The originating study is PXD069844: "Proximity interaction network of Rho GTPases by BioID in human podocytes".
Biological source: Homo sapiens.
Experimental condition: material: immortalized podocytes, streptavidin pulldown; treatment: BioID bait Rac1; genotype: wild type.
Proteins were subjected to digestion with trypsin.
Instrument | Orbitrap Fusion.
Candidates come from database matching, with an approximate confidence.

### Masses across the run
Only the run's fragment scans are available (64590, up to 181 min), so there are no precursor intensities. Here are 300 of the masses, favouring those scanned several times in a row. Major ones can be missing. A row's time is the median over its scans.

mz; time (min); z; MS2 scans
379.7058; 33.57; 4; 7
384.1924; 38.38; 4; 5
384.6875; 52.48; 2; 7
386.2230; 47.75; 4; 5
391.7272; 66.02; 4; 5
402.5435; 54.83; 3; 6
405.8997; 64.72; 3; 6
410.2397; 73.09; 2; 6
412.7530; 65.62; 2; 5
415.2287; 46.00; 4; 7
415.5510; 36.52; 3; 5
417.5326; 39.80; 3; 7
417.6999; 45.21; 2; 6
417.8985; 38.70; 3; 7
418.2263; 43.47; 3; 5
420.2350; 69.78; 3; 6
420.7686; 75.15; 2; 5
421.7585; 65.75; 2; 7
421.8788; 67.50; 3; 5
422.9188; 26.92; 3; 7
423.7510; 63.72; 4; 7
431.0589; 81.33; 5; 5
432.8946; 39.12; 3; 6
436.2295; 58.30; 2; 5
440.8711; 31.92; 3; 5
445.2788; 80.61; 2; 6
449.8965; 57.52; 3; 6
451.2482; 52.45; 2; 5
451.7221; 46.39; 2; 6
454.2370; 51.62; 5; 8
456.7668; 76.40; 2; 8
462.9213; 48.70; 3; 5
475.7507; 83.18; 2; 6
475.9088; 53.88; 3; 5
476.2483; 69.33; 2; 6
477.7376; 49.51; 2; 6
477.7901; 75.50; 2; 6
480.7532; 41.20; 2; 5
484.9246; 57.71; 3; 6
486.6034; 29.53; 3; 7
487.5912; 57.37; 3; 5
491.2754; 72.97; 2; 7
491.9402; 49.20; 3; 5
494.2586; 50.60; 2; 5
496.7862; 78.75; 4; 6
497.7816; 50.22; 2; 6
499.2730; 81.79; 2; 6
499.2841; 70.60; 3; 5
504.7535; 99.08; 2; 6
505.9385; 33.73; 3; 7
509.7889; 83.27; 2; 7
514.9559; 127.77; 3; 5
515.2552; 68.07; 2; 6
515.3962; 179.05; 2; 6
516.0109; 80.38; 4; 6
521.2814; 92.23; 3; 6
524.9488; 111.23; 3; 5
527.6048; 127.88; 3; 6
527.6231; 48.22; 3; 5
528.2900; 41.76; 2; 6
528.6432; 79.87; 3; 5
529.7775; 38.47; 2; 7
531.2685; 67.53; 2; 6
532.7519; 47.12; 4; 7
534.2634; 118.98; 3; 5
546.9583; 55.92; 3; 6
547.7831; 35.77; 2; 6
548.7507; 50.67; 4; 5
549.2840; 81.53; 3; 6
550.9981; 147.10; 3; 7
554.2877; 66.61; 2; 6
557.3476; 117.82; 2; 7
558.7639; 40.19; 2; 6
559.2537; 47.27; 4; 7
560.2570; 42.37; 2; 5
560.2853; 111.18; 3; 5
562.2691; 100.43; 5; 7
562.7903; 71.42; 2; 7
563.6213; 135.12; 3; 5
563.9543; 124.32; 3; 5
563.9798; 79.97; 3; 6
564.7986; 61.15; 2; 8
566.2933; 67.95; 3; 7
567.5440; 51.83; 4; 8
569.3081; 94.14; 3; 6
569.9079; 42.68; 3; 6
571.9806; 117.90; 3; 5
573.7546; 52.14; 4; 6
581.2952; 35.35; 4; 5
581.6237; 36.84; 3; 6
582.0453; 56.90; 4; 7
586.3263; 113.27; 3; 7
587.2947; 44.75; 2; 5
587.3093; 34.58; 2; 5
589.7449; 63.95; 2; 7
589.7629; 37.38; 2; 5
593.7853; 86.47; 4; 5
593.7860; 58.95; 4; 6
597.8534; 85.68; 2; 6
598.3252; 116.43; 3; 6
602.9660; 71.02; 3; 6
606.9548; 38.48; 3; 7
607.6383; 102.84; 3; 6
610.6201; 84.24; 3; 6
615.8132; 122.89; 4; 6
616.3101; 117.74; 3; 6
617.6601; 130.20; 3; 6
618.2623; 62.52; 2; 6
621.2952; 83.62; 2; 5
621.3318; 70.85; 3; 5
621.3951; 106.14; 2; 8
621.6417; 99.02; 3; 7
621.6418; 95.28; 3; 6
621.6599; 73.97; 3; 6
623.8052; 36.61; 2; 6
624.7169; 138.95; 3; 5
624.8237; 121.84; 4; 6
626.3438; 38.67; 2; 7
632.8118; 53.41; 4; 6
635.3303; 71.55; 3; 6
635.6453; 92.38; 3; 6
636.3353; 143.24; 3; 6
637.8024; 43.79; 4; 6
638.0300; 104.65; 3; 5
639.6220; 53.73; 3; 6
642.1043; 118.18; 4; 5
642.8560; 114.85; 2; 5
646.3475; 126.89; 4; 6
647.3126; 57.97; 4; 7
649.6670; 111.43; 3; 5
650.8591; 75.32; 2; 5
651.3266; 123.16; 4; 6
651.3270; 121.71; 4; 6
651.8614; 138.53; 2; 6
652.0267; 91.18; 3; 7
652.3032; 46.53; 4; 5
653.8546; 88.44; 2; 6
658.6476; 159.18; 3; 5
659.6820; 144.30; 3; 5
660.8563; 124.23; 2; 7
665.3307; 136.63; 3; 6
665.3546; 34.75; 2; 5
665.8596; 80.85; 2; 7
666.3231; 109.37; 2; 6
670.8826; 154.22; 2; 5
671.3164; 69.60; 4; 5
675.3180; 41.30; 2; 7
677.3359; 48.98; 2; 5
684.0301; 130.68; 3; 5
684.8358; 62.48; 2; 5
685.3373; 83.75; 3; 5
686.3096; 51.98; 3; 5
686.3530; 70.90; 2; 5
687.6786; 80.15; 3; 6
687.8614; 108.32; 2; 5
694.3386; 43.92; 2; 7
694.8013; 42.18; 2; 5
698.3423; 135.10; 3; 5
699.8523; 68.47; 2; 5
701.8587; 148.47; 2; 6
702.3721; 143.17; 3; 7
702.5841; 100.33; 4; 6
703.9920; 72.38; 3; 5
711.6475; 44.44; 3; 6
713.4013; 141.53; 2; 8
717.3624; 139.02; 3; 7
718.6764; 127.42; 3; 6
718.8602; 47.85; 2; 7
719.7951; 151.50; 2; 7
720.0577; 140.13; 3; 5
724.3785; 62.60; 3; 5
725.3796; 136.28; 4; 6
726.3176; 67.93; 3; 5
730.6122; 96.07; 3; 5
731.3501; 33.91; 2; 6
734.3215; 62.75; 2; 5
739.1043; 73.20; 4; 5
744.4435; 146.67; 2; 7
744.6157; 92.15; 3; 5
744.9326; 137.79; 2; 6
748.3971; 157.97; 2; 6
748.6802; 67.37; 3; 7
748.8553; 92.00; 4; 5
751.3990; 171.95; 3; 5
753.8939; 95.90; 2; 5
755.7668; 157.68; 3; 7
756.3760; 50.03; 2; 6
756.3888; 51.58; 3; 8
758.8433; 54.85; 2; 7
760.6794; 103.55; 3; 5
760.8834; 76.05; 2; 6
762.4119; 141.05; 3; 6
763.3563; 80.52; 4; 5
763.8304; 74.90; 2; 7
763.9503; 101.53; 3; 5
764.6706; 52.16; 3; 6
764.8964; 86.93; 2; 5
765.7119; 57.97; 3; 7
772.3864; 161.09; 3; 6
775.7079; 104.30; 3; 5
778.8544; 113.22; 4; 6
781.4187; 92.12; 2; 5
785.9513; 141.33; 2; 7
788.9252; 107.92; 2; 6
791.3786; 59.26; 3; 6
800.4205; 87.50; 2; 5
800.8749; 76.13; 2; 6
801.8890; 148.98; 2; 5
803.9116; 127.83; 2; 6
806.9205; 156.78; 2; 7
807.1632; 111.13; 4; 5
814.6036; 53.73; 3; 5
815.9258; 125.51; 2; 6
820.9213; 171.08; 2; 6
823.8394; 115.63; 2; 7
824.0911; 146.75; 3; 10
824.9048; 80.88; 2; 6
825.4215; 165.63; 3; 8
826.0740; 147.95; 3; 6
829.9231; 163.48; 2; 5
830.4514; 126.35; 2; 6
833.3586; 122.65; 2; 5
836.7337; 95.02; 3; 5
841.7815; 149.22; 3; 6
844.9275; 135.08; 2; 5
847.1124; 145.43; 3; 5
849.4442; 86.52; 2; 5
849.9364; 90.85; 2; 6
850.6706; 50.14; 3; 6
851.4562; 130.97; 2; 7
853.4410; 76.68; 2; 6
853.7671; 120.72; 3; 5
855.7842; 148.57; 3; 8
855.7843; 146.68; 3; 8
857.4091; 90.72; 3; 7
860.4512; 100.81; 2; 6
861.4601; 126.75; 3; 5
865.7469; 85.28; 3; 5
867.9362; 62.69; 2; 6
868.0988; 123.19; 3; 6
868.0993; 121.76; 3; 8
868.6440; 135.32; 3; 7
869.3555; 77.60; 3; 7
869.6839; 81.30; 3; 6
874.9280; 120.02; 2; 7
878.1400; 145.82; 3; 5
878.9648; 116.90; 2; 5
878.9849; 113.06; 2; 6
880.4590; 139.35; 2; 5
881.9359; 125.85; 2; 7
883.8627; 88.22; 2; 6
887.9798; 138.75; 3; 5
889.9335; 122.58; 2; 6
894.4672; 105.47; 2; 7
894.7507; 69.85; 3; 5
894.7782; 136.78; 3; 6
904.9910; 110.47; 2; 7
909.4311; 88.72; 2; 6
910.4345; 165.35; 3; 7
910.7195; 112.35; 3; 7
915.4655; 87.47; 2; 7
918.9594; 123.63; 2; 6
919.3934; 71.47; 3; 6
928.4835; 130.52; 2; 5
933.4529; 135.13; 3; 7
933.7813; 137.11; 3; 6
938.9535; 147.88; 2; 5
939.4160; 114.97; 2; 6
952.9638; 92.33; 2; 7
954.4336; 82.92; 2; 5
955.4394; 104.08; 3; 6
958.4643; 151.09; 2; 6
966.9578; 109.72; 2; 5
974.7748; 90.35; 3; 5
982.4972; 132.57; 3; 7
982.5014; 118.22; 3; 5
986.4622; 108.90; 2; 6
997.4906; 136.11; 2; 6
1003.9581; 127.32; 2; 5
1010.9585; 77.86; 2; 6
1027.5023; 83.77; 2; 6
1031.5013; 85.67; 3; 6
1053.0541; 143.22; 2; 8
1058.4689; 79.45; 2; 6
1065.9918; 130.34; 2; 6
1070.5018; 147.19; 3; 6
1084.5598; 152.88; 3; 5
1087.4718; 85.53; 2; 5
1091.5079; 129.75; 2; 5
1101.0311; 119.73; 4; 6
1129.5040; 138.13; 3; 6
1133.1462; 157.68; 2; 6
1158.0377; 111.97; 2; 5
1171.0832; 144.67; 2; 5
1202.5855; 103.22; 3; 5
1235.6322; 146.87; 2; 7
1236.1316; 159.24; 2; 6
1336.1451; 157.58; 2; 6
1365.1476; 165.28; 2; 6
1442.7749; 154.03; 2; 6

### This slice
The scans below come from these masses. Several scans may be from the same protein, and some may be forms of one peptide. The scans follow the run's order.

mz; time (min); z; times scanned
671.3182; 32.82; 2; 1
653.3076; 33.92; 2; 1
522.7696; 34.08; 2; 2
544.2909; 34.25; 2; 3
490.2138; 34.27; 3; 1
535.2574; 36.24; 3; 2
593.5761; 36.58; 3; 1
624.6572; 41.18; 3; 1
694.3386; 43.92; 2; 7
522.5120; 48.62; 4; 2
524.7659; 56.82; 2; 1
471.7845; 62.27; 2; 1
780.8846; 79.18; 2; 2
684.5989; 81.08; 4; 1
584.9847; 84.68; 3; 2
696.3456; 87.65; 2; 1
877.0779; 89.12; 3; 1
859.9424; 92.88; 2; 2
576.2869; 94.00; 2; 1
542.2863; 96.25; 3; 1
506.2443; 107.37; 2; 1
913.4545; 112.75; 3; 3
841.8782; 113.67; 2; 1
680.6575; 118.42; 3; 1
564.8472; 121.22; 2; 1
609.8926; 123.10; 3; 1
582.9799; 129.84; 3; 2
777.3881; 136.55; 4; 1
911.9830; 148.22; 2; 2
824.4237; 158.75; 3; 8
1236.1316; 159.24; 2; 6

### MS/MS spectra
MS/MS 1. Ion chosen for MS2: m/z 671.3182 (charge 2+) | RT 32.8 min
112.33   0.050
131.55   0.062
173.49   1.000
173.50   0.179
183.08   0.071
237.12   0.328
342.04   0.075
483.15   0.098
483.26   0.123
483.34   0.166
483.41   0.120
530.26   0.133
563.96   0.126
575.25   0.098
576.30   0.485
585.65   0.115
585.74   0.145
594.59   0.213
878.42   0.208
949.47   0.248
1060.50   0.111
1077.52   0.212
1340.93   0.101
Labelled peaks: 576.30 -> y(6), 878.42 -> y(9) +SSQ, 949.47 -> y(10) +A, 1077.52 -> y(11) +Q, 1060.50 -> y(11)-NH3, 530.26 -> y(11)-H2O(2+), 237.12 -> a(2)
Sequence: TYQASSQPGSTSK
Reliability: highly likely, 90%

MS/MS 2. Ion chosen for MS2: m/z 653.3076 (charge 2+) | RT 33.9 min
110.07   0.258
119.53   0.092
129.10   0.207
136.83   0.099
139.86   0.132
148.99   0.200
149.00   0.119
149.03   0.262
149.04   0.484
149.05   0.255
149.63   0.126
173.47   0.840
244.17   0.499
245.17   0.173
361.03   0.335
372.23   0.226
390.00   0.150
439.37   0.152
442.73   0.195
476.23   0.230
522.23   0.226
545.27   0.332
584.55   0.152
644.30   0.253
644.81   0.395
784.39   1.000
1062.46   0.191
Labelled peaks: 244.17 -> y(2) +PK, 372.23 -> y(4) +GA, 784.39 -> y(8), 545.27 -> y(11)(2+) +PAH, 522.23 -> b(5), 1062.46 -> b(11), 129.10 -> y(1)-H2O, 644.30 -> parent-H2O(2+), 110.07 -> H immonium, 644.81 -> parent-H2O(2+) 13C
Sequence: ESPAHPEADGAPK
Reliability: highly likely, 90%

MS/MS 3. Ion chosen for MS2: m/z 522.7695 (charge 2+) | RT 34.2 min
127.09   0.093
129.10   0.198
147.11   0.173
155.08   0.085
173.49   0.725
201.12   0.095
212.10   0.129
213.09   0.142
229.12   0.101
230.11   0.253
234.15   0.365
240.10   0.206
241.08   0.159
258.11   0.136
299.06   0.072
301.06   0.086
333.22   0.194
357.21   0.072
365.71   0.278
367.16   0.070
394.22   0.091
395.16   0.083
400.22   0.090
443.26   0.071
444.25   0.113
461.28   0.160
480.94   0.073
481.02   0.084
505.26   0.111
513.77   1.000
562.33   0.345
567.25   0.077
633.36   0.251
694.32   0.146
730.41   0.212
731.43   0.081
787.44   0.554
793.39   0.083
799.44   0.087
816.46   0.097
Labelled peaks: 147.11 -> y(1) +K, 234.15 -> y(2) +S, 333.22 -> y(3) +V, 461.28 -> y(4) +Q, 562.33 -> y(5) +T, 633.36 -> y(6) +A, 730.41 -> y(7) +P, 365.71 -> y(7)(2+), 787.44 -> y(8) +G, 394.22 -> y(8)(2+), 258.11 -> b(2) +QE, 129.10 -> y(1)-H2O, 443.26 -> y(4)-H2O, 444.25 -> y(4)-NH3, 240.10 -> b(2)-H2O, 241.08 -> b(2)-NH3, 395.16 -> b(4)-NH3, 567.25 -> b(6)-NH3, 694.32 -> b(7)-H2O, 793.39 -> b(8)-H2O, 230.11 -> a(2), 513.77 -> parent-H2O(2+), 127.09 -> int GP-CO, 155.08 -> int GP, 400.22 -> int ATQV
Sequence: QEGPATQVSK
Reliability: almost certain, 99%

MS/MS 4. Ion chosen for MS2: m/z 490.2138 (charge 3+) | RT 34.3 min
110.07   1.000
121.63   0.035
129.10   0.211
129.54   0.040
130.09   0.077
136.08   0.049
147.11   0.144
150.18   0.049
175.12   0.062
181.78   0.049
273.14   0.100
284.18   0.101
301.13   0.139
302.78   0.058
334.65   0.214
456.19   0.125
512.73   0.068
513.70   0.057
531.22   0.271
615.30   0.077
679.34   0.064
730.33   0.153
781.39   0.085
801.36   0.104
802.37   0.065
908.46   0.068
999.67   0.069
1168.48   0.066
Labelled peaks: 147.11 -> y(1) +K, 284.18 -> y(2) +H, 615.30 -> y(5) +GLC[+58.0055], 730.33 -> y(6) +D, 801.36 -> y(7) +A, 301.13 -> b(2) +HY, 531.22 -> b(4) +TE, 334.65 -> b(5)(2+) +H, 456.19 -> b(8)(2+) +ADG, 512.73 -> b(9)(2+) +L, 129.10 -> y(1)-H2O, 130.09 -> y(1)-NH3, 273.14 -> a(2), 110.07 -> H immonium, 136.08 -> Y immonium
Sequence: HYTEHADGLC[+58.0055]HK
Reliability: almost certain, 99%

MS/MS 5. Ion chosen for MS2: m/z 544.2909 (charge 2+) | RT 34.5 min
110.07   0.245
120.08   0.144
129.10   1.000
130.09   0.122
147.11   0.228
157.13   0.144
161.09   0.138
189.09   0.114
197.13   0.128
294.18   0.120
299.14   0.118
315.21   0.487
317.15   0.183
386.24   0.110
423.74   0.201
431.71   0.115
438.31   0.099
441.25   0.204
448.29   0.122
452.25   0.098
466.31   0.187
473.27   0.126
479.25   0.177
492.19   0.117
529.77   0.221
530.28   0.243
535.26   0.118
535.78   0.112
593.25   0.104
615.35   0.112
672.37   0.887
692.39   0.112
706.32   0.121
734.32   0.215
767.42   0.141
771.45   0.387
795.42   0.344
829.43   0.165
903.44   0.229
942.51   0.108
Labelled peaks: 147.11 -> y(1) +K, 315.21 -> y(3) +PA, 386.24 -> y(4) +A, 473.27 -> y(5) +S, 615.35 -> y(7) +AA, 672.37 -> y(8) +G, 771.45 -> y(9) +V, 189.09 -> b(2) +TS, 317.15 -> b(3) +Q, 129.10 -> y(1)-H2O, 130.09 -> y(1)-NH3, 441.25 -> y(10)-H2O(2+), 299.14 -> b(3)-H2O, 161.09 -> a(2), 535.78 -> parent-NH3(2+)
Sequence: TSQVGAASAPAK
Reliability: almost certain, 99%

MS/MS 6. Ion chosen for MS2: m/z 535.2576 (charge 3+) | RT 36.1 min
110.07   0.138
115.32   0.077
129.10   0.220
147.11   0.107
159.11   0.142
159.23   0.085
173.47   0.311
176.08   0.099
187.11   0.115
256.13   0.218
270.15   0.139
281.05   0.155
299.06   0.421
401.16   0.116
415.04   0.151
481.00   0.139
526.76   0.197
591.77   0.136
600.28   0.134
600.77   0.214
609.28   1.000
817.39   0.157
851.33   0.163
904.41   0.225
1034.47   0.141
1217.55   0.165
Labelled peaks: 147.11 -> y(1) +K, 817.39 -> y(8), 904.41 -> y(9) +S, 1217.55 -> y(12) +PSE, 609.28 -> y(12)(2+), 187.11 -> b(2) +VS, 129.10 -> y(1)-H2O, 600.28 -> y(12)-H2O(2+), 256.13 -> b(3)-H2O, 159.11 -> a(2), 110.07 -> H immonium
Sequence: VSSLPSESSSGTNHSK
Reliability: highly likely, 90%

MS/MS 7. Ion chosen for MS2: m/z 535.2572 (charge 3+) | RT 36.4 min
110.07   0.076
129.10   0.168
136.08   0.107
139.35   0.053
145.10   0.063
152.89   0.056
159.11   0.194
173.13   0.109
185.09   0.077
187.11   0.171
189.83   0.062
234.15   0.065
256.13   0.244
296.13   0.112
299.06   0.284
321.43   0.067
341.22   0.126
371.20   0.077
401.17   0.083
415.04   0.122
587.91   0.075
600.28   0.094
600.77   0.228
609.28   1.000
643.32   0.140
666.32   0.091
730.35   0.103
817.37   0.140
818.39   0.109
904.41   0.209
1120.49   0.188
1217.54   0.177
The same precursor as scan 6 and at about the same time. Shared peaks include scan 6's b(2), y(8), y(9), y(12) and y(12)(2+).
Labelled peaks: 234.15 -> y(2) +SK, 371.20 -> y(3) +H, 643.32 -> y(6) +GTN, 730.35 -> y(7) +S, 817.37 -> y(8) +S, 904.41 -> y(9) +S, 1120.49 -> y(11) +SE, 1217.54 -> y(12) +P, 609.28 -> y(12)(2+), 187.11 -> b(2) +VS, 129.10 -> y(1)-H2O, 600.28 -> y(12)-H2O(2+), 600.77 -> y(12)-NH3(2+), 256.13 -> b(3)-H2O, 159.11 -> a(2), 185.09 -> int PS, 401.17 -> int PSES, 110.07 -> H immonium
Sequence: VSSLPSESSSGTNHSK
Reliability: almost certain, 99%

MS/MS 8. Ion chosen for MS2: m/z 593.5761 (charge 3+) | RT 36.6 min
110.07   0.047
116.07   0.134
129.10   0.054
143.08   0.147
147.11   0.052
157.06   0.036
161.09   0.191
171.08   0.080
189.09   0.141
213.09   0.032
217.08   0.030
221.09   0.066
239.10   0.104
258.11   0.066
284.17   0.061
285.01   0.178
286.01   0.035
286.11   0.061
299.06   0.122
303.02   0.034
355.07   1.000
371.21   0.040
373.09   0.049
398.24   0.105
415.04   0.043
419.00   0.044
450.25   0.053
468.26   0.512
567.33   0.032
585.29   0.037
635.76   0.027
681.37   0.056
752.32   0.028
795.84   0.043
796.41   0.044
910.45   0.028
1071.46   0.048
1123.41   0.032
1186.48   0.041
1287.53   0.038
Labelled peaks: 147.11 -> y(1) +K, 284.17 -> y(2) +H, 371.21 -> y(3) +S, 468.26 -> y(4) +P, 567.33 -> y(5) +V, 681.37 -> y(6) +N, 796.41 -> y(7) +D, 910.45 -> y(8) +N, 1071.46 -> y(9) +C[+58.0055], 1186.48 -> y(10) +D, 1287.53 -> y(11) +T, 752.32 -> y(13)(2+) +SE, 795.84 -> y(14)(2+) +S, 189.09 -> b(2) +ST, 129.10 -> y(1)-H2O, 450.25 -> y(4)-H2O, 635.76 -> y(11)-NH3(2+), 171.08 -> b(2)-H2O, 258.11 -> b(3)-H2O, 161.09 -> a(2), 217.08 -> int SE, 110.07 -> H immonium
Sequence: STSSETDC[+58.0055]NDNVPSHK
Reliability: almost certain, 99%

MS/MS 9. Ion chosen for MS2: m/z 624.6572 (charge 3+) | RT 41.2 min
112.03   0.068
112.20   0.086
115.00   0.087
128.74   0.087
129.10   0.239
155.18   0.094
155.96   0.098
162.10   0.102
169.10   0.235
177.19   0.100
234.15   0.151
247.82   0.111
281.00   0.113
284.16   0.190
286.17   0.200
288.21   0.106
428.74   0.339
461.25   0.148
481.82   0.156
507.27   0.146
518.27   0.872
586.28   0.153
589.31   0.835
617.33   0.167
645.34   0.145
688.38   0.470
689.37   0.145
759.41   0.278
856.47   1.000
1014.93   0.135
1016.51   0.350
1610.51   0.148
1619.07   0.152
Labelled peaks: 461.25 -> y(4), 518.27 -> y(5) +G, 589.31 -> y(6) +A, 688.38 -> y(7) +V, 759.41 -> y(8) +A, 856.47 -> y(9) +P, 428.74 -> y(9)(2+), 617.33 -> b(7), 1016.51 -> b(12), 169.10 -> int PA
Sequence: KAGTATSPAGSSPAVAGGTQR
Reliability: highly likely, 90%

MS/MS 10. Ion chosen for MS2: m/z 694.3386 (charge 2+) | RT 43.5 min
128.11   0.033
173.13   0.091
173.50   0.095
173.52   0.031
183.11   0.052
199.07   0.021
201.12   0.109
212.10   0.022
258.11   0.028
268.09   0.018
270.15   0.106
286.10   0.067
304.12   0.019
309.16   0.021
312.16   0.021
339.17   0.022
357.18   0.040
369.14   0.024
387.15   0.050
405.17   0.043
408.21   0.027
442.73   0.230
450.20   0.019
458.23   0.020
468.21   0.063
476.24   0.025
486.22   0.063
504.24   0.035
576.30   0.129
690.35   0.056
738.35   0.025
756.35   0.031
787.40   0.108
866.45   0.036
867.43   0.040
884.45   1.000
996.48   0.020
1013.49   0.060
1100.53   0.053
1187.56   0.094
Labelled peaks: 408.21 -> y(4), 576.30 -> y(6) +PA, 690.35 -> y(7) +N, 787.40 -> y(8) +P, 884.45 -> y(9) +P, 442.73 -> y(9)(2+), 1013.49 -> y(10) +E, 1100.53 -> y(11) +S, 1187.56 -> y(12) +S, 201.12 -> b(2) +VT, 504.24 -> b(5) +SSE, 866.45 -> y(9)-H2O, 867.43 -> y(9)-NH3, 183.11 -> b(2)-H2O, 270.15 -> b(3)-H2O, 357.18 -> b(4)-H2O, 486.22 -> b(5)-H2O, 173.13 -> a(2), 476.24 -> a(5), 212.10 -> int PN, 286.10 -> int SSE-H2O, 304.12 -> int SSE, 309.16 -> int PPN, 405.17 -> int TSSE
Sequence: VTSSEPPNPASSSK
Reliability: almost certain, 99%

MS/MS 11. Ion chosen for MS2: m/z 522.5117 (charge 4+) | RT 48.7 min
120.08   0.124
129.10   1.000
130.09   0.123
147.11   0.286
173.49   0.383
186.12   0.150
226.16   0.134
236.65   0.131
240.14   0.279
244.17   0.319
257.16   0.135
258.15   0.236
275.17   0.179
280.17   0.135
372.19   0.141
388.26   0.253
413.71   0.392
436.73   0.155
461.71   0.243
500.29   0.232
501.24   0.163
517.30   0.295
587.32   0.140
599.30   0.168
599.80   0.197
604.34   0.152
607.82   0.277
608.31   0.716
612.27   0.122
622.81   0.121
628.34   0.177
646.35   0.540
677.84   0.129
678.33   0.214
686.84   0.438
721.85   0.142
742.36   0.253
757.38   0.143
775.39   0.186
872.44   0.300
Labelled peaks: 147.11 -> y(1) +K, 275.17 -> y(2) +Q, 388.26 -> y(3) +L, 517.30 -> y(4) +E, 646.35 -> y(5) +E, 775.39 -> y(6) +E, 872.44 -> y(7) +P, 436.73 -> y(7)(2+), 501.24 -> y(8)(2+) +E, 622.81 -> y(10)(2+) +KD, 686.84 -> y(12)(2+) +GA, 186.12 -> b(2) +GK, 500.29 -> b(6), 587.32 -> b(7) +S, 608.31 -> b(13)(2+), 129.10 -> y(1)-H2O, 130.09 -> y(1)-NH3, 257.16 -> y(2)-H2O, 258.15 -> y(2)-NH3, 628.34 -> y(5)-H2O, 757.38 -> y(6)-H2O, 677.84 -> y(12)-H2O(2+), 678.33 -> y(12)-NH3(2+), 742.36 -> y(13)-NH3(2+), 413.71 -> b(10)-NH3(2+), 599.30 -> b(13)-H2O(2+), 599.80 -> b(13)-NH3(2+)
Sequence: GKGSLGSQGAKDEPEEELQK
Reliability: almost certain, 99%

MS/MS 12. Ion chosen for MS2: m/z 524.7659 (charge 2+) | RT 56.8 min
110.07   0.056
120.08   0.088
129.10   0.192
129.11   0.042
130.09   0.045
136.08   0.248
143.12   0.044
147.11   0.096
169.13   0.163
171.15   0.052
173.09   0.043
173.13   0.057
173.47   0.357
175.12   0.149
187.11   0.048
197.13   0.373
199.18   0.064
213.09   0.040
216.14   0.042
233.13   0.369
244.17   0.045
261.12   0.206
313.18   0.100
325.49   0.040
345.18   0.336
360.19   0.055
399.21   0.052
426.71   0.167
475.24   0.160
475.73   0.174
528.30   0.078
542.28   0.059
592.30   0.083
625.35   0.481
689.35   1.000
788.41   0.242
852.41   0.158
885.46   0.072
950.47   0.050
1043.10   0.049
Labelled peaks: 175.12 -> y(1) +R, 592.30 -> y(5), 689.35 -> y(6) +P, 345.18 -> y(6)(2+), 852.41 -> y(7) +Y, 426.71 -> y(7)(2+), 475.24 -> y(8)(2+) +P, 197.13 -> b(2) +VP, 360.19 -> b(3) +Y, 528.30 -> y(5)-CH4SO, 625.35 -> y(6)-CH4SO, 313.18 -> y(6)-CH4SO(2+), 788.41 -> y(7)-CH4SO, 885.46 -> y(8)-CH4SO, 169.13 -> a(2), 233.13 -> int PY-CO, 261.12 -> int PY, 136.08 -> Y immonium
Sequence: VPYPGM[+15.9949]VNR
Reliability: almost certain, 99%

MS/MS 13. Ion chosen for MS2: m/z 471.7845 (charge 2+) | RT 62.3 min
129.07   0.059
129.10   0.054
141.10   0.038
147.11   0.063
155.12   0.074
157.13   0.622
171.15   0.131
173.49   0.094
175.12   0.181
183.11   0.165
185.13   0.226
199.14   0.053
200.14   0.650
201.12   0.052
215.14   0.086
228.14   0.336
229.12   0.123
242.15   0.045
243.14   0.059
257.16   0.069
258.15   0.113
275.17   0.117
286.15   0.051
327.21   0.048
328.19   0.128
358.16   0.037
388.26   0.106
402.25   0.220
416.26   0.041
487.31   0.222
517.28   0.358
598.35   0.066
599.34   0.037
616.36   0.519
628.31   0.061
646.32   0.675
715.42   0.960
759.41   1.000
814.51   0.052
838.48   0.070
Labelled peaks: 147.11 -> y(1) +K, 275.17 -> y(2) +Q, 388.26 -> y(3) +I, 616.36 -> y(5) +EV, 715.42 -> y(6) +V, 814.51 -> y(7) +V, 129.07 -> b(2) +GA, 228.14 -> b(3) +V, 327.21 -> b(4) +V, 129.10 -> y(1)-H2O, 257.16 -> y(2)-H2O, 258.15 -> y(2)-NH3, 598.35 -> y(5)-H2O, 599.34 -> y(5)-NH3, 200.14 -> a(3), 328.19 -> int VVE
Sequence: GAVVEVIQK
Reliability: almost certain, 99%
Looks chimeric with: AIIEDVQR, 2+, precursor 472.26. Ions: 175.12 -> y(1), 185.13 -> b(2), 402.25 -> y(3), 517.28 -> y(4), 646.32 -> y(5), 759.41 -> y(6)

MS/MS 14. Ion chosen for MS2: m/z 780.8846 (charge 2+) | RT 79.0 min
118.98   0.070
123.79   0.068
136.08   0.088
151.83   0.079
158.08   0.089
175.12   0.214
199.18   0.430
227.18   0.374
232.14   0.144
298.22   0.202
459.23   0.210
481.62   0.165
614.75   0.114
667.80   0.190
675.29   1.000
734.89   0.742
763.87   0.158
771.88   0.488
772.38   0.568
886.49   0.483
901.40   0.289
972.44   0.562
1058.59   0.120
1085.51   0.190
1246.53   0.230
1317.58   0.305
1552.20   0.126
Labelled peaks: 175.12 -> y(1) +R, 232.14 -> y(2) +G, 675.29 -> y(6), 667.80 -> y(12)(2+), 227.18 -> b(2) +LL, 298.22 -> b(3) +A, 459.23 -> b(4) +C[+58.0055], 886.49 -> b(8), 901.40 -> y(8)-NH3, 972.44 -> y(9)-NH3, 1085.51 -> y(10)-NH3, 1246.53 -> y(11)-NH3, 1317.58 -> y(12)-NH3, 199.18 -> a(2), 771.88 -> parent-H2O(2+), 772.38 -> parent-NH3(2+)
Sequence: LLAC[+58.0055]IASRPGQC[+58.0055]GR
Reliability: highly likely, 90%

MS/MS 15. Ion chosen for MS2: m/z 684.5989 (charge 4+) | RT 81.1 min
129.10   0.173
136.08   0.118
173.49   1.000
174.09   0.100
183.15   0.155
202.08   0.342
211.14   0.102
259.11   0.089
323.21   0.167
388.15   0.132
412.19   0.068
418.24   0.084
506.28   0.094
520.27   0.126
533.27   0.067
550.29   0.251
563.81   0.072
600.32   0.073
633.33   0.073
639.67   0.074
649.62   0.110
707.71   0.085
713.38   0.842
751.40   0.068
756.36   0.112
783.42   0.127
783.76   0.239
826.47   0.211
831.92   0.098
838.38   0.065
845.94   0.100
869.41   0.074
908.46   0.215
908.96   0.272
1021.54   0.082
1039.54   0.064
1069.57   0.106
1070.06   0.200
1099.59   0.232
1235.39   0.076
Labelled peaks: 418.24 -> y(4), 533.27 -> y(5) +D, 1099.59 -> y(11), 550.29 -> y(11)(2+), 908.46 -> y(19)(2+), 1069.57 -> y(22)(2+) +PPK, 713.38 -> y(22)(3+), 783.42 -> y(24)(3+) +PL, 202.08 -> b(2) +NS, 259.11 -> b(3) +G, 388.15 -> b(4) +E, 174.09 -> a(2), 323.21 -> int PPK, 783.76 -> y(24)(3+) 13C, 908.96 -> y(19)(2+) 13C
Sequence: NSGEPLPPKPGPGSPSHPGALDLDGVSR
Reliability: highly likely, 90%

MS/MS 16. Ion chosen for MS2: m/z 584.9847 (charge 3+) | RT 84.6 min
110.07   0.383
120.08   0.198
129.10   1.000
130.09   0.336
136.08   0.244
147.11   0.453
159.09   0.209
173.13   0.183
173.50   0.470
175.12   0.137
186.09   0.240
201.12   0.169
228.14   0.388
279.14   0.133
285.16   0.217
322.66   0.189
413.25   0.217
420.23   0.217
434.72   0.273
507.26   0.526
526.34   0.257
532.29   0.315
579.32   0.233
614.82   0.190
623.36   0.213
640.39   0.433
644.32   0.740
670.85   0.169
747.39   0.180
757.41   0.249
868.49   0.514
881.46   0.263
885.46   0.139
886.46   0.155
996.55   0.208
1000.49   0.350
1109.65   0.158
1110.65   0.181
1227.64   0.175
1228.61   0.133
Labelled peaks: 147.11 -> y(1) +K, 420.23 -> y(3) +SW, 507.26 -> y(4) +S, 644.32 -> y(5) +H, 322.66 -> y(5)(2+), 757.41 -> y(6) +L, 885.46 -> y(7) +Q, 1000.49 -> y(8) +D, 1227.64 -> y(10) +NL, 670.85 -> y(11)(2+) +I, 413.25 -> b(4), 526.34 -> b(5) +I, 640.39 -> b(6) +N, 868.49 -> b(8) +LD, 996.55 -> b(9) +Q, 1109.65 -> b(10) +L, 129.10 -> y(1)-H2O, 130.09 -> y(1)-NH3, 434.72 -> y(7)-NH3(2+), 623.36 -> b(6)-NH3, 579.32 -> parent-NH3(3+), 186.09 -> int GQ, 228.14 -> int QV, 285.16 -> int GQV, 110.07 -> H immonium, 159.09 -> W immonium, 886.46 -> y(7) 13C, 1110.65 -> b(10) 13C
Sequence: KGQVINLDQLHSSWK
Reliability: almost certain, 99%

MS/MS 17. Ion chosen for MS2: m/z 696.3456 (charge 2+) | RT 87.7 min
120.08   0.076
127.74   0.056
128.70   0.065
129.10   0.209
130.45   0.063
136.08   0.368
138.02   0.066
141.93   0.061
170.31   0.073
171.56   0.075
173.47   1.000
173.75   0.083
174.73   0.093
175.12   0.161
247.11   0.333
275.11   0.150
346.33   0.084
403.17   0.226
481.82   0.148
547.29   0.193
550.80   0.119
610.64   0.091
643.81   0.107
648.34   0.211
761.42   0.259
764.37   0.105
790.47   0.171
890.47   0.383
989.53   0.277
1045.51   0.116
Labelled peaks: 175.12 -> y(1) +R, 547.29 -> y(5), 648.34 -> y(6) +T, 761.42 -> y(7) +I, 890.47 -> y(8) +E, 989.53 -> y(9) +V, 275.11 -> b(2) +C[+58.0055]I, 403.17 -> b(3) +Q, 247.11 -> a(2)
Sequence: C[+58.0055]IQVEITPTSSR
Reliability: almost certain, 99%

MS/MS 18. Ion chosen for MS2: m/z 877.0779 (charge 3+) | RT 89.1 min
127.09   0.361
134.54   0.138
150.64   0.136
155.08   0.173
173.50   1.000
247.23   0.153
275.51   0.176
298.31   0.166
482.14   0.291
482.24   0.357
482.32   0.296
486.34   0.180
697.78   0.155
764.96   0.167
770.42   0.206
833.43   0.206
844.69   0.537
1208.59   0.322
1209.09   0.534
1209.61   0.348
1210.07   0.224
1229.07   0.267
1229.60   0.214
Labelled peaks: nothing assigned
Sequence: none found

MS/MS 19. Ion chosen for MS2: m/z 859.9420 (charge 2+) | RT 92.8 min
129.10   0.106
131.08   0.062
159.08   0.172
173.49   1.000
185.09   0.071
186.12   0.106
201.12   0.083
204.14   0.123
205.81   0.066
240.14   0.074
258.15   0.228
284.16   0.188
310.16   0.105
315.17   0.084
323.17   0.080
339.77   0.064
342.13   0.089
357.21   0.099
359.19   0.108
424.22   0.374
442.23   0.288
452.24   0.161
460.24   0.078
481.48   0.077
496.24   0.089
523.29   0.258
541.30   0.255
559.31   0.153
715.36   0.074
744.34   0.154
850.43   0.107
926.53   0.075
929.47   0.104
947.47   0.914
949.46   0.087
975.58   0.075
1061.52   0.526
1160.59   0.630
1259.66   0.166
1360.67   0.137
Labelled peaks: 204.14 -> y(2) +GK, 496.24 -> y(4) +YE, 947.47 -> y(6) +PK[+226.0776], 1061.52 -> y(7) +N, 1160.59 -> y(8) +V, 1259.66 -> y(9) +V, 1360.67 -> y(10) +T, 159.08 -> b(2) +SA, 258.15 -> b(3) +V, 359.19 -> b(4) +T, 460.24 -> b(5) +T, 559.31 -> b(6) +V, 129.10 -> y(1)-H2O, 186.12 -> y(2)-H2O, 315.17 -> y(3)-H2O, 240.14 -> b(3)-H2O, 442.23 -> b(5)-H2O, 541.30 -> b(6)-H2O, 131.08 -> a(2), 201.12 -> int VT, 452.24 -> int PK[+226.0776], 744.34 -> int PK[+226.0776]YE
Sequence: SAVTTVVNPK[+226.0776]YEGK
Reliability: highly likely, 90%

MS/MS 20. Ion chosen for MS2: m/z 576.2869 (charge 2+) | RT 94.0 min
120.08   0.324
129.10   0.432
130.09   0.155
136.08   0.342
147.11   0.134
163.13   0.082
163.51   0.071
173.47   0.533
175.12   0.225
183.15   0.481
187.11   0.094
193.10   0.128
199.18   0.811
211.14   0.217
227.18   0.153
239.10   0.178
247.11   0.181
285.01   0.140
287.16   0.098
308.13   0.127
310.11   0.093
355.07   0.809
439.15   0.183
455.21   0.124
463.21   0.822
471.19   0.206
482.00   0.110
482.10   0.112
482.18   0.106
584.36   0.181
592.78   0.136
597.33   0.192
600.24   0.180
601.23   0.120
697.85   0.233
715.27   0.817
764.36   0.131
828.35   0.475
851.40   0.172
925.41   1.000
Labelled peaks: 147.11 -> y(1) +K, 308.13 -> y(2) +C[+58.0055], 471.19 -> y(3) +Y, 600.24 -> y(4) +E, 715.27 -> y(5) +D, 828.35 -> y(6) +I, 925.41 -> y(7) +P, 463.21 -> y(7)(2+), 227.18 -> b(2) +LI, 129.10 -> y(1)-H2O, 130.09 -> y(1)-NH3, 199.18 -> a(2), 183.15 -> int IP-CO, 211.14 -> int IP, 136.08 -> Y immonium
Sequence: LIPIDEYC[+58.0055]K
Reliability: almost certain, 99%

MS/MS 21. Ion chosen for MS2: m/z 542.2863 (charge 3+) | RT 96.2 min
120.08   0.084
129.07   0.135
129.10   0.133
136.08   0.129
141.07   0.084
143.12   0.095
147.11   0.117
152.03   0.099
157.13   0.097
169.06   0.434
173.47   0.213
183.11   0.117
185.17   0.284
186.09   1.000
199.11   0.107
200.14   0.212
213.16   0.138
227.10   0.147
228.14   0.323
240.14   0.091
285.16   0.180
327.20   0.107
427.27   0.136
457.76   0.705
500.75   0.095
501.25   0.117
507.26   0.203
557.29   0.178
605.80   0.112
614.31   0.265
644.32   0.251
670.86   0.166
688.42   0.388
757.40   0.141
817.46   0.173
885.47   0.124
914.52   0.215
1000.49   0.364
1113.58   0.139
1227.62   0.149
Relative to scan 16, this peptide measures about 128.10 Da lighter. Shared peaks include scan 16's y(1), y(4), y(5), y(6), y(7), y(8), y(10) and y(11)(2+). Shifted by that mass: scan 16's b(4) to 285.16 (b(3) here).
Labelled peaks: 147.11 -> y(1) +K, 507.26 -> y(4) +SSW, 644.32 -> y(5) +H, 757.40 -> y(6) +L, 885.47 -> y(7) +Q, 1000.49 -> y(8) +D, 500.75 -> y(8)(2+), 1113.58 -> y(9) +L, 557.29 -> y(9)(2+), 1227.62 -> y(10) +N, 614.31 -> y(10)(2+), 670.86 -> y(11)(2+) +I, 186.09 -> b(2) +GQ, 285.16 -> b(3) +V, 129.10 -> y(1)-H2O, 605.80 -> y(10)-NH3(2+), 169.06 -> b(2)-NH3, 185.17 -> int VI-CO, 200.14 -> int QV-CO, 213.16 -> int VI, 228.14 -> int QV, 327.20 -> int VIN, 501.25 -> y(8)(2+) 13C
Sequence: GQVINLDQLHSSWK
Reliability: almost certain, 99%

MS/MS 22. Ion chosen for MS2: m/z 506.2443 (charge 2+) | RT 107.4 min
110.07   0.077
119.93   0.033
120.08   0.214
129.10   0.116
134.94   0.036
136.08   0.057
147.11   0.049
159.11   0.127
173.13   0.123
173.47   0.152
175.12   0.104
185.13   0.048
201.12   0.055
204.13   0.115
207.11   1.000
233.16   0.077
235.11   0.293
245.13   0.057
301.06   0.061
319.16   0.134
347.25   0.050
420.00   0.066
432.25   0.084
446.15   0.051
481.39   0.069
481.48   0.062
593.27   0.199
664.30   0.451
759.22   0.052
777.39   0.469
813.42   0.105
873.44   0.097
Labelled peaks: 147.11 -> y(1) +K, 204.13 -> y(2) +G, 319.16 -> y(3) +D, 432.25 -> y(4) +L, 593.27 -> y(5) +C[+58.0055], 664.30 -> y(6) +A, 777.39 -> y(7) +L, 235.11 -> b(2) +SF, 129.10 -> y(1)-H2O, 207.11 -> a(2), 185.13 -> int LA, 120.08 -> F immonium
Sequence: SFLAC[+58.0055]LDGK
Reliability: almost certain, 99%

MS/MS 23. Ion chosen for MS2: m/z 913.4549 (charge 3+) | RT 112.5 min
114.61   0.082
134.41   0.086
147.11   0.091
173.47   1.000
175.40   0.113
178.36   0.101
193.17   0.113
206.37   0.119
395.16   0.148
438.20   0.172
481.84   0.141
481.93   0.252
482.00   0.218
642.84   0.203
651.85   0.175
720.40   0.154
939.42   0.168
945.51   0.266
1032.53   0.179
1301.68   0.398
Labelled peaks: 147.11 -> y(1) +K, 720.40 -> y(7), 945.51 -> y(9) +PQ, 1032.53 -> y(10) +S, 1301.68 -> y(13) +PAT, 395.16 -> b(4)
Sequence: [-17.0265]-QEGPATQVDSAVGTLPATSPQSTSVQAK
Reliability: about even, 60%

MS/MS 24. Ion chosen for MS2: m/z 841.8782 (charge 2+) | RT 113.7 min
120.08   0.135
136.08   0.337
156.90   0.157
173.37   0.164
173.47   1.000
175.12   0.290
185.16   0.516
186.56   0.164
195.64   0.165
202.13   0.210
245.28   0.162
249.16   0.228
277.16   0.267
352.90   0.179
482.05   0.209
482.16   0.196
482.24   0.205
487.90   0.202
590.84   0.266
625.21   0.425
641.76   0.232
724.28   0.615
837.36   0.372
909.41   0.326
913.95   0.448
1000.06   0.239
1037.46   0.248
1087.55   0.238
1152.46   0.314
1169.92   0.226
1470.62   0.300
Labelled peaks: 175.12 -> y(1) +R, 625.21 -> y(4) +C[+58.0055]C[+58.0055]Q, 724.28 -> y(5) +V, 837.36 -> y(6) +I, 1037.46 -> y(8) +EA, 1152.46 -> y(9) +D, 1470.62 -> y(12) +GNF, 641.76 -> y(10)-NH3(2+), 185.16 -> a(2), 120.08 -> F immonium
Sequence: VLGNFDEAIVC[+58.0055]C[+58.0055]QR
Reliability: almost certain, 99%

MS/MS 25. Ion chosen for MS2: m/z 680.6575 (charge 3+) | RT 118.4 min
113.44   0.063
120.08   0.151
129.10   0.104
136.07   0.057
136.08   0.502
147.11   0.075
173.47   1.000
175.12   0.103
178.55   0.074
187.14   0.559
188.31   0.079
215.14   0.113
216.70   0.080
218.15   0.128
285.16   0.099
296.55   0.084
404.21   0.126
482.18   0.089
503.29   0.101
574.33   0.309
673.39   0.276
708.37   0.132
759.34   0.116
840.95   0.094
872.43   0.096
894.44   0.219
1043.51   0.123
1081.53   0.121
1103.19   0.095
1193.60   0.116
Labelled peaks: 147.11 -> y(1) +K, 218.15 -> y(2) +A, 404.21 -> y(4) +AD, 503.29 -> y(5) +V, 574.33 -> y(6) +A, 673.39 -> y(7) +V, 759.34 -> b(6), 872.43 -> b(7) +L, 1043.51 -> b(9) +GN, 129.10 -> y(1)-H2O, 894.44 -> y(16)-H2O(2+), 285.16 -> int LGN, 136.08 -> Y immonium
Sequence: AYC[+58.0055]HILLGNYC[+58.0055]VAVADAK
Reliability: almost certain, 99%

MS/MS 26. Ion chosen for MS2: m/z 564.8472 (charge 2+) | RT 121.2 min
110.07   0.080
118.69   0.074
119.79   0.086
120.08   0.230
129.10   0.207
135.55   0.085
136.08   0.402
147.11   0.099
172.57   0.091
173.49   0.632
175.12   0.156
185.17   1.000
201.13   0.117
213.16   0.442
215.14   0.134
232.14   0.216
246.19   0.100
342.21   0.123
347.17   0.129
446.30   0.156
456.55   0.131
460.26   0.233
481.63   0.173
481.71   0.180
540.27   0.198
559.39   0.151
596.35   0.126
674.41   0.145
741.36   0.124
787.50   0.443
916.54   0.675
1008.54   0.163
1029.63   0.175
Labelled peaks: 147.11 -> y(1) +K, 246.19 -> y(2) +V, 446.30 -> y(4) +SL, 559.39 -> y(5) +L, 674.41 -> y(6) +D, 787.50 -> y(7) +I, 916.54 -> y(8) +E, 1029.63 -> y(9) +L, 213.16 -> b(2) +VL, 342.21 -> b(3) +E, 129.10 -> y(1)-H2O, 185.17 -> a(2), 201.13 -> int LS
Sequence: VLEIDLSLVK
Reliability: almost certain, 99%

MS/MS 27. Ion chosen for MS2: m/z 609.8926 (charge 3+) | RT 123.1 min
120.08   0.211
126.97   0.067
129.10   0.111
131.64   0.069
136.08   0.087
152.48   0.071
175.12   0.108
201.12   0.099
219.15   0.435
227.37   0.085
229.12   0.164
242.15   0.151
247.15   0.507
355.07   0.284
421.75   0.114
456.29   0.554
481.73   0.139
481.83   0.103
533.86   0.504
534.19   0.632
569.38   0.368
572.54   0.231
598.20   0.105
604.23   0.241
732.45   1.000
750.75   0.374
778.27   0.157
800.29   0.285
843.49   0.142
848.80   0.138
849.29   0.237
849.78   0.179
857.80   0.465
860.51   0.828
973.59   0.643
Labelled peaks: 175.12 -> y(1) +R, 598.20 -> y(4) +C[+58.0055]C[+58.0055]T, 750.75 -> y(12)(2+), 800.29 -> y(13)(2+) +V, 533.86 -> y(13)(3+), 857.80 -> y(14)(2+) +D, 229.12 -> b(2) +LD, 848.80 -> y(14)-H2O(2+), 201.12 -> a(2), 120.08 -> F immonium, 534.19 -> y(13)(3+) 13C, 849.29 -> y(14)-H2O(2+) 13C
Sequence: LDVGNFSWGSEC[+58.0055]C[+58.0055]TR, carrying a calcium ion in place of two protons (+37.947 Da) at an undetermined site
Reliability: about even, 40%

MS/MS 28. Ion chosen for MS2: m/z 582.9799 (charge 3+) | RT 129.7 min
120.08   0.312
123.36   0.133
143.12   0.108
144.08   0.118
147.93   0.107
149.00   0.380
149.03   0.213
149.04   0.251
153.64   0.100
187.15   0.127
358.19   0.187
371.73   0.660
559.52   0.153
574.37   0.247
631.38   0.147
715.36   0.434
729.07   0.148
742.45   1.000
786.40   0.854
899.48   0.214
Labelled peaks: 574.37 -> y(6), 742.45 -> y(8) +PA, 371.73 -> y(8)(2+), 120.08 -> F immonium
Sequence: [+42.0106]-M[+15.9949]LWFQGAIPAAIATAK
Reliability: about even, 60%

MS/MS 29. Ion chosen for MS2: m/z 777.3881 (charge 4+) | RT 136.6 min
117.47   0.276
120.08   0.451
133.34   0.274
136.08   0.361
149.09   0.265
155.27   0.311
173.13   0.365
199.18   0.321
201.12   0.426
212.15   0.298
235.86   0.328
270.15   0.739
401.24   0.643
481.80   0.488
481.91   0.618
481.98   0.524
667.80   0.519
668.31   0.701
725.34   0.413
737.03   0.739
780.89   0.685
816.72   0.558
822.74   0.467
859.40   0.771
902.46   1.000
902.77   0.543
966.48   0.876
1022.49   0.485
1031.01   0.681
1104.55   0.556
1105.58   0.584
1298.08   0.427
Labelled peaks: 667.80 -> y(12)(2+), 780.89 -> y(14)(2+) +LL, 902.46 -> y(16)(2+) +GK[+58.0055], 966.48 -> y(17)(2+) +Q, 902.77 -> y(23)(3+), 201.12 -> b(2) +IS, 401.24 -> b(4) +SL, 270.15 -> b(3)-H2O, 173.13 -> a(2), 120.08 -> F immonium, 668.31 -> y(12)(2+) 13C
Sequence: ISSLLEEQFQQGK[+58.0055]LLAC[+58.0055]IASRPGQC[+58.0055]GR
Reliability: about even, 40%

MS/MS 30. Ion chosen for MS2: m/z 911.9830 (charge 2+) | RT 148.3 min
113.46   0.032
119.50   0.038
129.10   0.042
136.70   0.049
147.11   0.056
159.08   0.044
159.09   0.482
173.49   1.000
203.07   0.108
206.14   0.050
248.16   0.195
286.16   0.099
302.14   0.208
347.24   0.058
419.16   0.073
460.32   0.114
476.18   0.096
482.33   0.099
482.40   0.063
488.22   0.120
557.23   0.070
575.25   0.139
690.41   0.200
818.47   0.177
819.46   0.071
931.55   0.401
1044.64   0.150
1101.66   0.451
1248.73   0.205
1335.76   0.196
Labelled peaks: 147.11 -> y(1) +K, 248.16 -> y(2) +T, 347.24 -> y(3) +V, 460.32 -> y(4) +L, 690.41 -> y(6) +TE, 818.47 -> y(7) +Q, 931.55 -> y(8) +L, 1044.64 -> y(9) +I, 1101.66 -> y(10) +G, 1248.73 -> y(11) +F, 1335.76 -> y(12) +S, 203.07 -> b(2) +SD, 302.14 -> b(3) +V, 488.22 -> b(4) +W, 575.25 -> b(5) +S, 129.10 -> y(1)-H2O, 557.23 -> b(5)-H2O, 286.16 -> int VW, 159.09 -> W immonium
Sequence: SDVWSFGILQTELVTK
Reliability: almost certain, 99%

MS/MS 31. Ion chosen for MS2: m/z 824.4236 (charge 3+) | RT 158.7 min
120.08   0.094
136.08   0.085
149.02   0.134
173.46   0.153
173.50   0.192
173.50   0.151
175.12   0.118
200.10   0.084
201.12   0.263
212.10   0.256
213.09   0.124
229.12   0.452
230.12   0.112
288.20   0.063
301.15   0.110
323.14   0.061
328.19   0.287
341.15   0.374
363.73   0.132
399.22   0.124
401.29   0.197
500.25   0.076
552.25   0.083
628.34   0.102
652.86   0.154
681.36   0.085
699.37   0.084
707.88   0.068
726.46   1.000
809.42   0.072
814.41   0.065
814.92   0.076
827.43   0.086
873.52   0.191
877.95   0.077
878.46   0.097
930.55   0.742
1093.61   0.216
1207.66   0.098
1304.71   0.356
Labelled peaks: 175.12 -> y(1) +R, 288.20 -> y(2) +L, 401.29 -> y(3) +L, 726.46 -> y(6) +PLD, 363.73 -> y(6)(2+), 873.52 -> y(7) +F, 930.55 -> y(8) +G, 1093.61 -> y(9) +Y, 1207.66 -> y(10) +N, 1304.71 -> y(11) +P, 652.86 -> y(11)(2+), 229.12 -> b(2) +DL, 328.19 -> b(3) +V, 399.22 -> b(4) +A, 628.34 -> b(6) +QT, 699.37 -> b(7) +A, 827.43 -> b(8) +Q, 707.88 -> y(12)-H2O(2+), 814.41 -> y(14)-NH3(2+), 877.95 -> y(15)-H2O(2+), 878.46 -> y(15)-NH3(2+), 681.36 -> b(7)-H2O, 809.42 -> b(8)-H2O, 201.12 -> a(2), 200.10 -> int AQ, 212.10 -> int PN, 213.09 -> int PD, 230.12 -> int QT, 301.15 -> int AQT, 341.15 -> int QPD, 552.25 -> int PDQPN, 120.08 -> F immonium, 136.08 -> Y immonium, 814.92 -> y(14)-NH3(2+) 13C
Sequence: DLVAQTAQPDQPNYGFPLDLLR
Reliability: almost certain, 99%

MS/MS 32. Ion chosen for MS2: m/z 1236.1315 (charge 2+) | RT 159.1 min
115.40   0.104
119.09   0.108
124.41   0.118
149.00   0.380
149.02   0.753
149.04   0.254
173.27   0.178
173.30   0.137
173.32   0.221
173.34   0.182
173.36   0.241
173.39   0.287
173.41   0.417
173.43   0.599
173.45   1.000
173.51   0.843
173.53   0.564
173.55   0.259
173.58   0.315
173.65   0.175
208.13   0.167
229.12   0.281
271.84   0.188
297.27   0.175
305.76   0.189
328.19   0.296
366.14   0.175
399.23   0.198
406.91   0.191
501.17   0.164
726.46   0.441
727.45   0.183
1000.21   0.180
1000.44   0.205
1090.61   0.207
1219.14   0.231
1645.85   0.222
The same neutral mass as scan 31, at another charge and at about the same time. Recurring here: scan 31's b(2), b(3), b(4) and y(6).
Labelled peaks: 726.46 -> y(6), 229.12 -> b(2) +DL, 328.19 -> b(3) +V, 399.23 -> b(4) +A
Sequence: DLVAQTAQPDQPNYGFPLDLLR
Reliability: about even, 60%

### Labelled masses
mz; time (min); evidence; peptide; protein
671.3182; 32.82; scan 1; TYQASSQPGSTSK; CDKL5
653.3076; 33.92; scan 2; ESPAHPEADGAPK; AKAP17A
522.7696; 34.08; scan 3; QEGPATQVSK; TCOF1
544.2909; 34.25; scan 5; TSQVGAASAPAK; TCOF1
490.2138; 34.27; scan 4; HYTEHADGLC[+58.0055]HK; YES1
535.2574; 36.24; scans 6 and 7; VSSLPSESSSGTNHSK; CDKL5
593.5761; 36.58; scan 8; STSSETDC[+58.0055]NDNVPSHK; GAB1
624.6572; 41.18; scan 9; KAGTATSPAGSSPAVAGGTQR; TCOF1
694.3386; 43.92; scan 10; VTSSEPPNPASSSK; UBXN4
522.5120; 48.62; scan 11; GKGSLGSQGAKDEPEEELQK; TCOF1
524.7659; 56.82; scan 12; VPYPGM[+15.9949]VNR; YES1 (or a close relative)
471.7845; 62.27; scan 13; GAVVEVIQK; SH3PXD2B
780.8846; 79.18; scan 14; LLAC[+58.0055]IASRPGQC[+58.0055]GR; RPS8
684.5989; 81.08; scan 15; NSGEPLPPKPGPGSPSHPGALDLDGVSR; SH3PXD2B
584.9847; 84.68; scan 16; KGQVINLDQLHSSWK; FAM91A1
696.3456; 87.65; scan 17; C[+58.0055]IQVEITPTSSR; HYCC1 (or a close relative)
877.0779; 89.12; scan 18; unassigned; -
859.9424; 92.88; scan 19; SAVTTVVNPK[+226.0776]YEGK; ITGB1
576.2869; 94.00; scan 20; LIPIDEYC[+58.0055]K; SH3PXD2B
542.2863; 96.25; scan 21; GQVINLDQLHSSWK; FAM91A1
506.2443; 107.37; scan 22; SFLAC[+58.0055]LDGK; AKAP17A
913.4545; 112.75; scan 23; [-17.0265]-QEGPATQVDSAVGTLPATSPQSTSVQAK (uncertain); a variant or close relative of TCOF1, if the peptide is right
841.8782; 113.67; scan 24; VLGNFDEAIVC[+58.0055]C[+58.0055]QR; GPSM2
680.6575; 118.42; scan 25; AYC[+58.0055]HILLGNYC[+58.0055]VAVADAK; SUGT1
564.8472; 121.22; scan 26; VLEIDLSLVK; FAM91A1
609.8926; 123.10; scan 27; LDVGNFSWGSEC[+58.0055]C[+58.0055]TR plus a calcium ion in place of two protons (+37.947 Da), site not determined (only a guess); RPS8, if the peptide is right
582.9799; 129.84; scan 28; [+42.0106]-M[+15.9949]LWFQGAIPAAIATAK (uncertain); UBXN4, if the peptide is right
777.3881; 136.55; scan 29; ISSLLEEQFQQGK[+58.0055]LLAC[+58.0055]IASRPGQC[+58.0055]GR (only a guess); RPS8, if the peptide is right
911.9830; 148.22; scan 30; SDVWSFGILQTELVTK; YES1
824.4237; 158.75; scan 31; DLVAQTAQPDQPNYGFPLDLLR; FAM91A1
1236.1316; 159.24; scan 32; DLVAQTAQPDQPNYGFPLDLLR (uncertain); FAM91A1, if the peptide is right

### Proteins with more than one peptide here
- Scans 1, 6 and 7: 2 peptides of Cyclin-dependent kinase-like 5 (CDKL5, O76039). These scans cover residues 383-395 and 736-751 of its 960 residues.
- Scans 2 and 22: 2 peptides of A-kinase anchor protein 17A (AKAP17A, Q02040). These scans cover residues 91-99 and 498-510 of its 695 residues.
- Scans 3, 5, 9 and 11: 4 peptides of Treacle protein (TCOF1, Q13428). These scans cover residues 368-379, 668-688, 1055-1064 and 1404-1423 of its 1488 residues. Scan 23 may belong here too.
- Scans 4, 12 and 30: 3 peptides of Tyrosine-protein kinase Yes (YES1, P07947). These scans cover residues 239-250, 453-468 and 471-479 of its 543 residues. 1 of the peptides could also come from a close relative.
- Scans 13, 15 and 20: 3 peptides of SH3 and PX domain-containing protein 2B (SH3PXD2B, A1X283). These scans cover residues 95-103, 245-253 and 278-305 of its 911 residues.
- Scans 16, 21, 26 and 31: 4 peptides of Protein FAM91A1 (FAM91A1, Q658Y4). These scans cover residues 274-283, 298-312 and 457-478 of its 838 residues. Scan 32 may belong here too.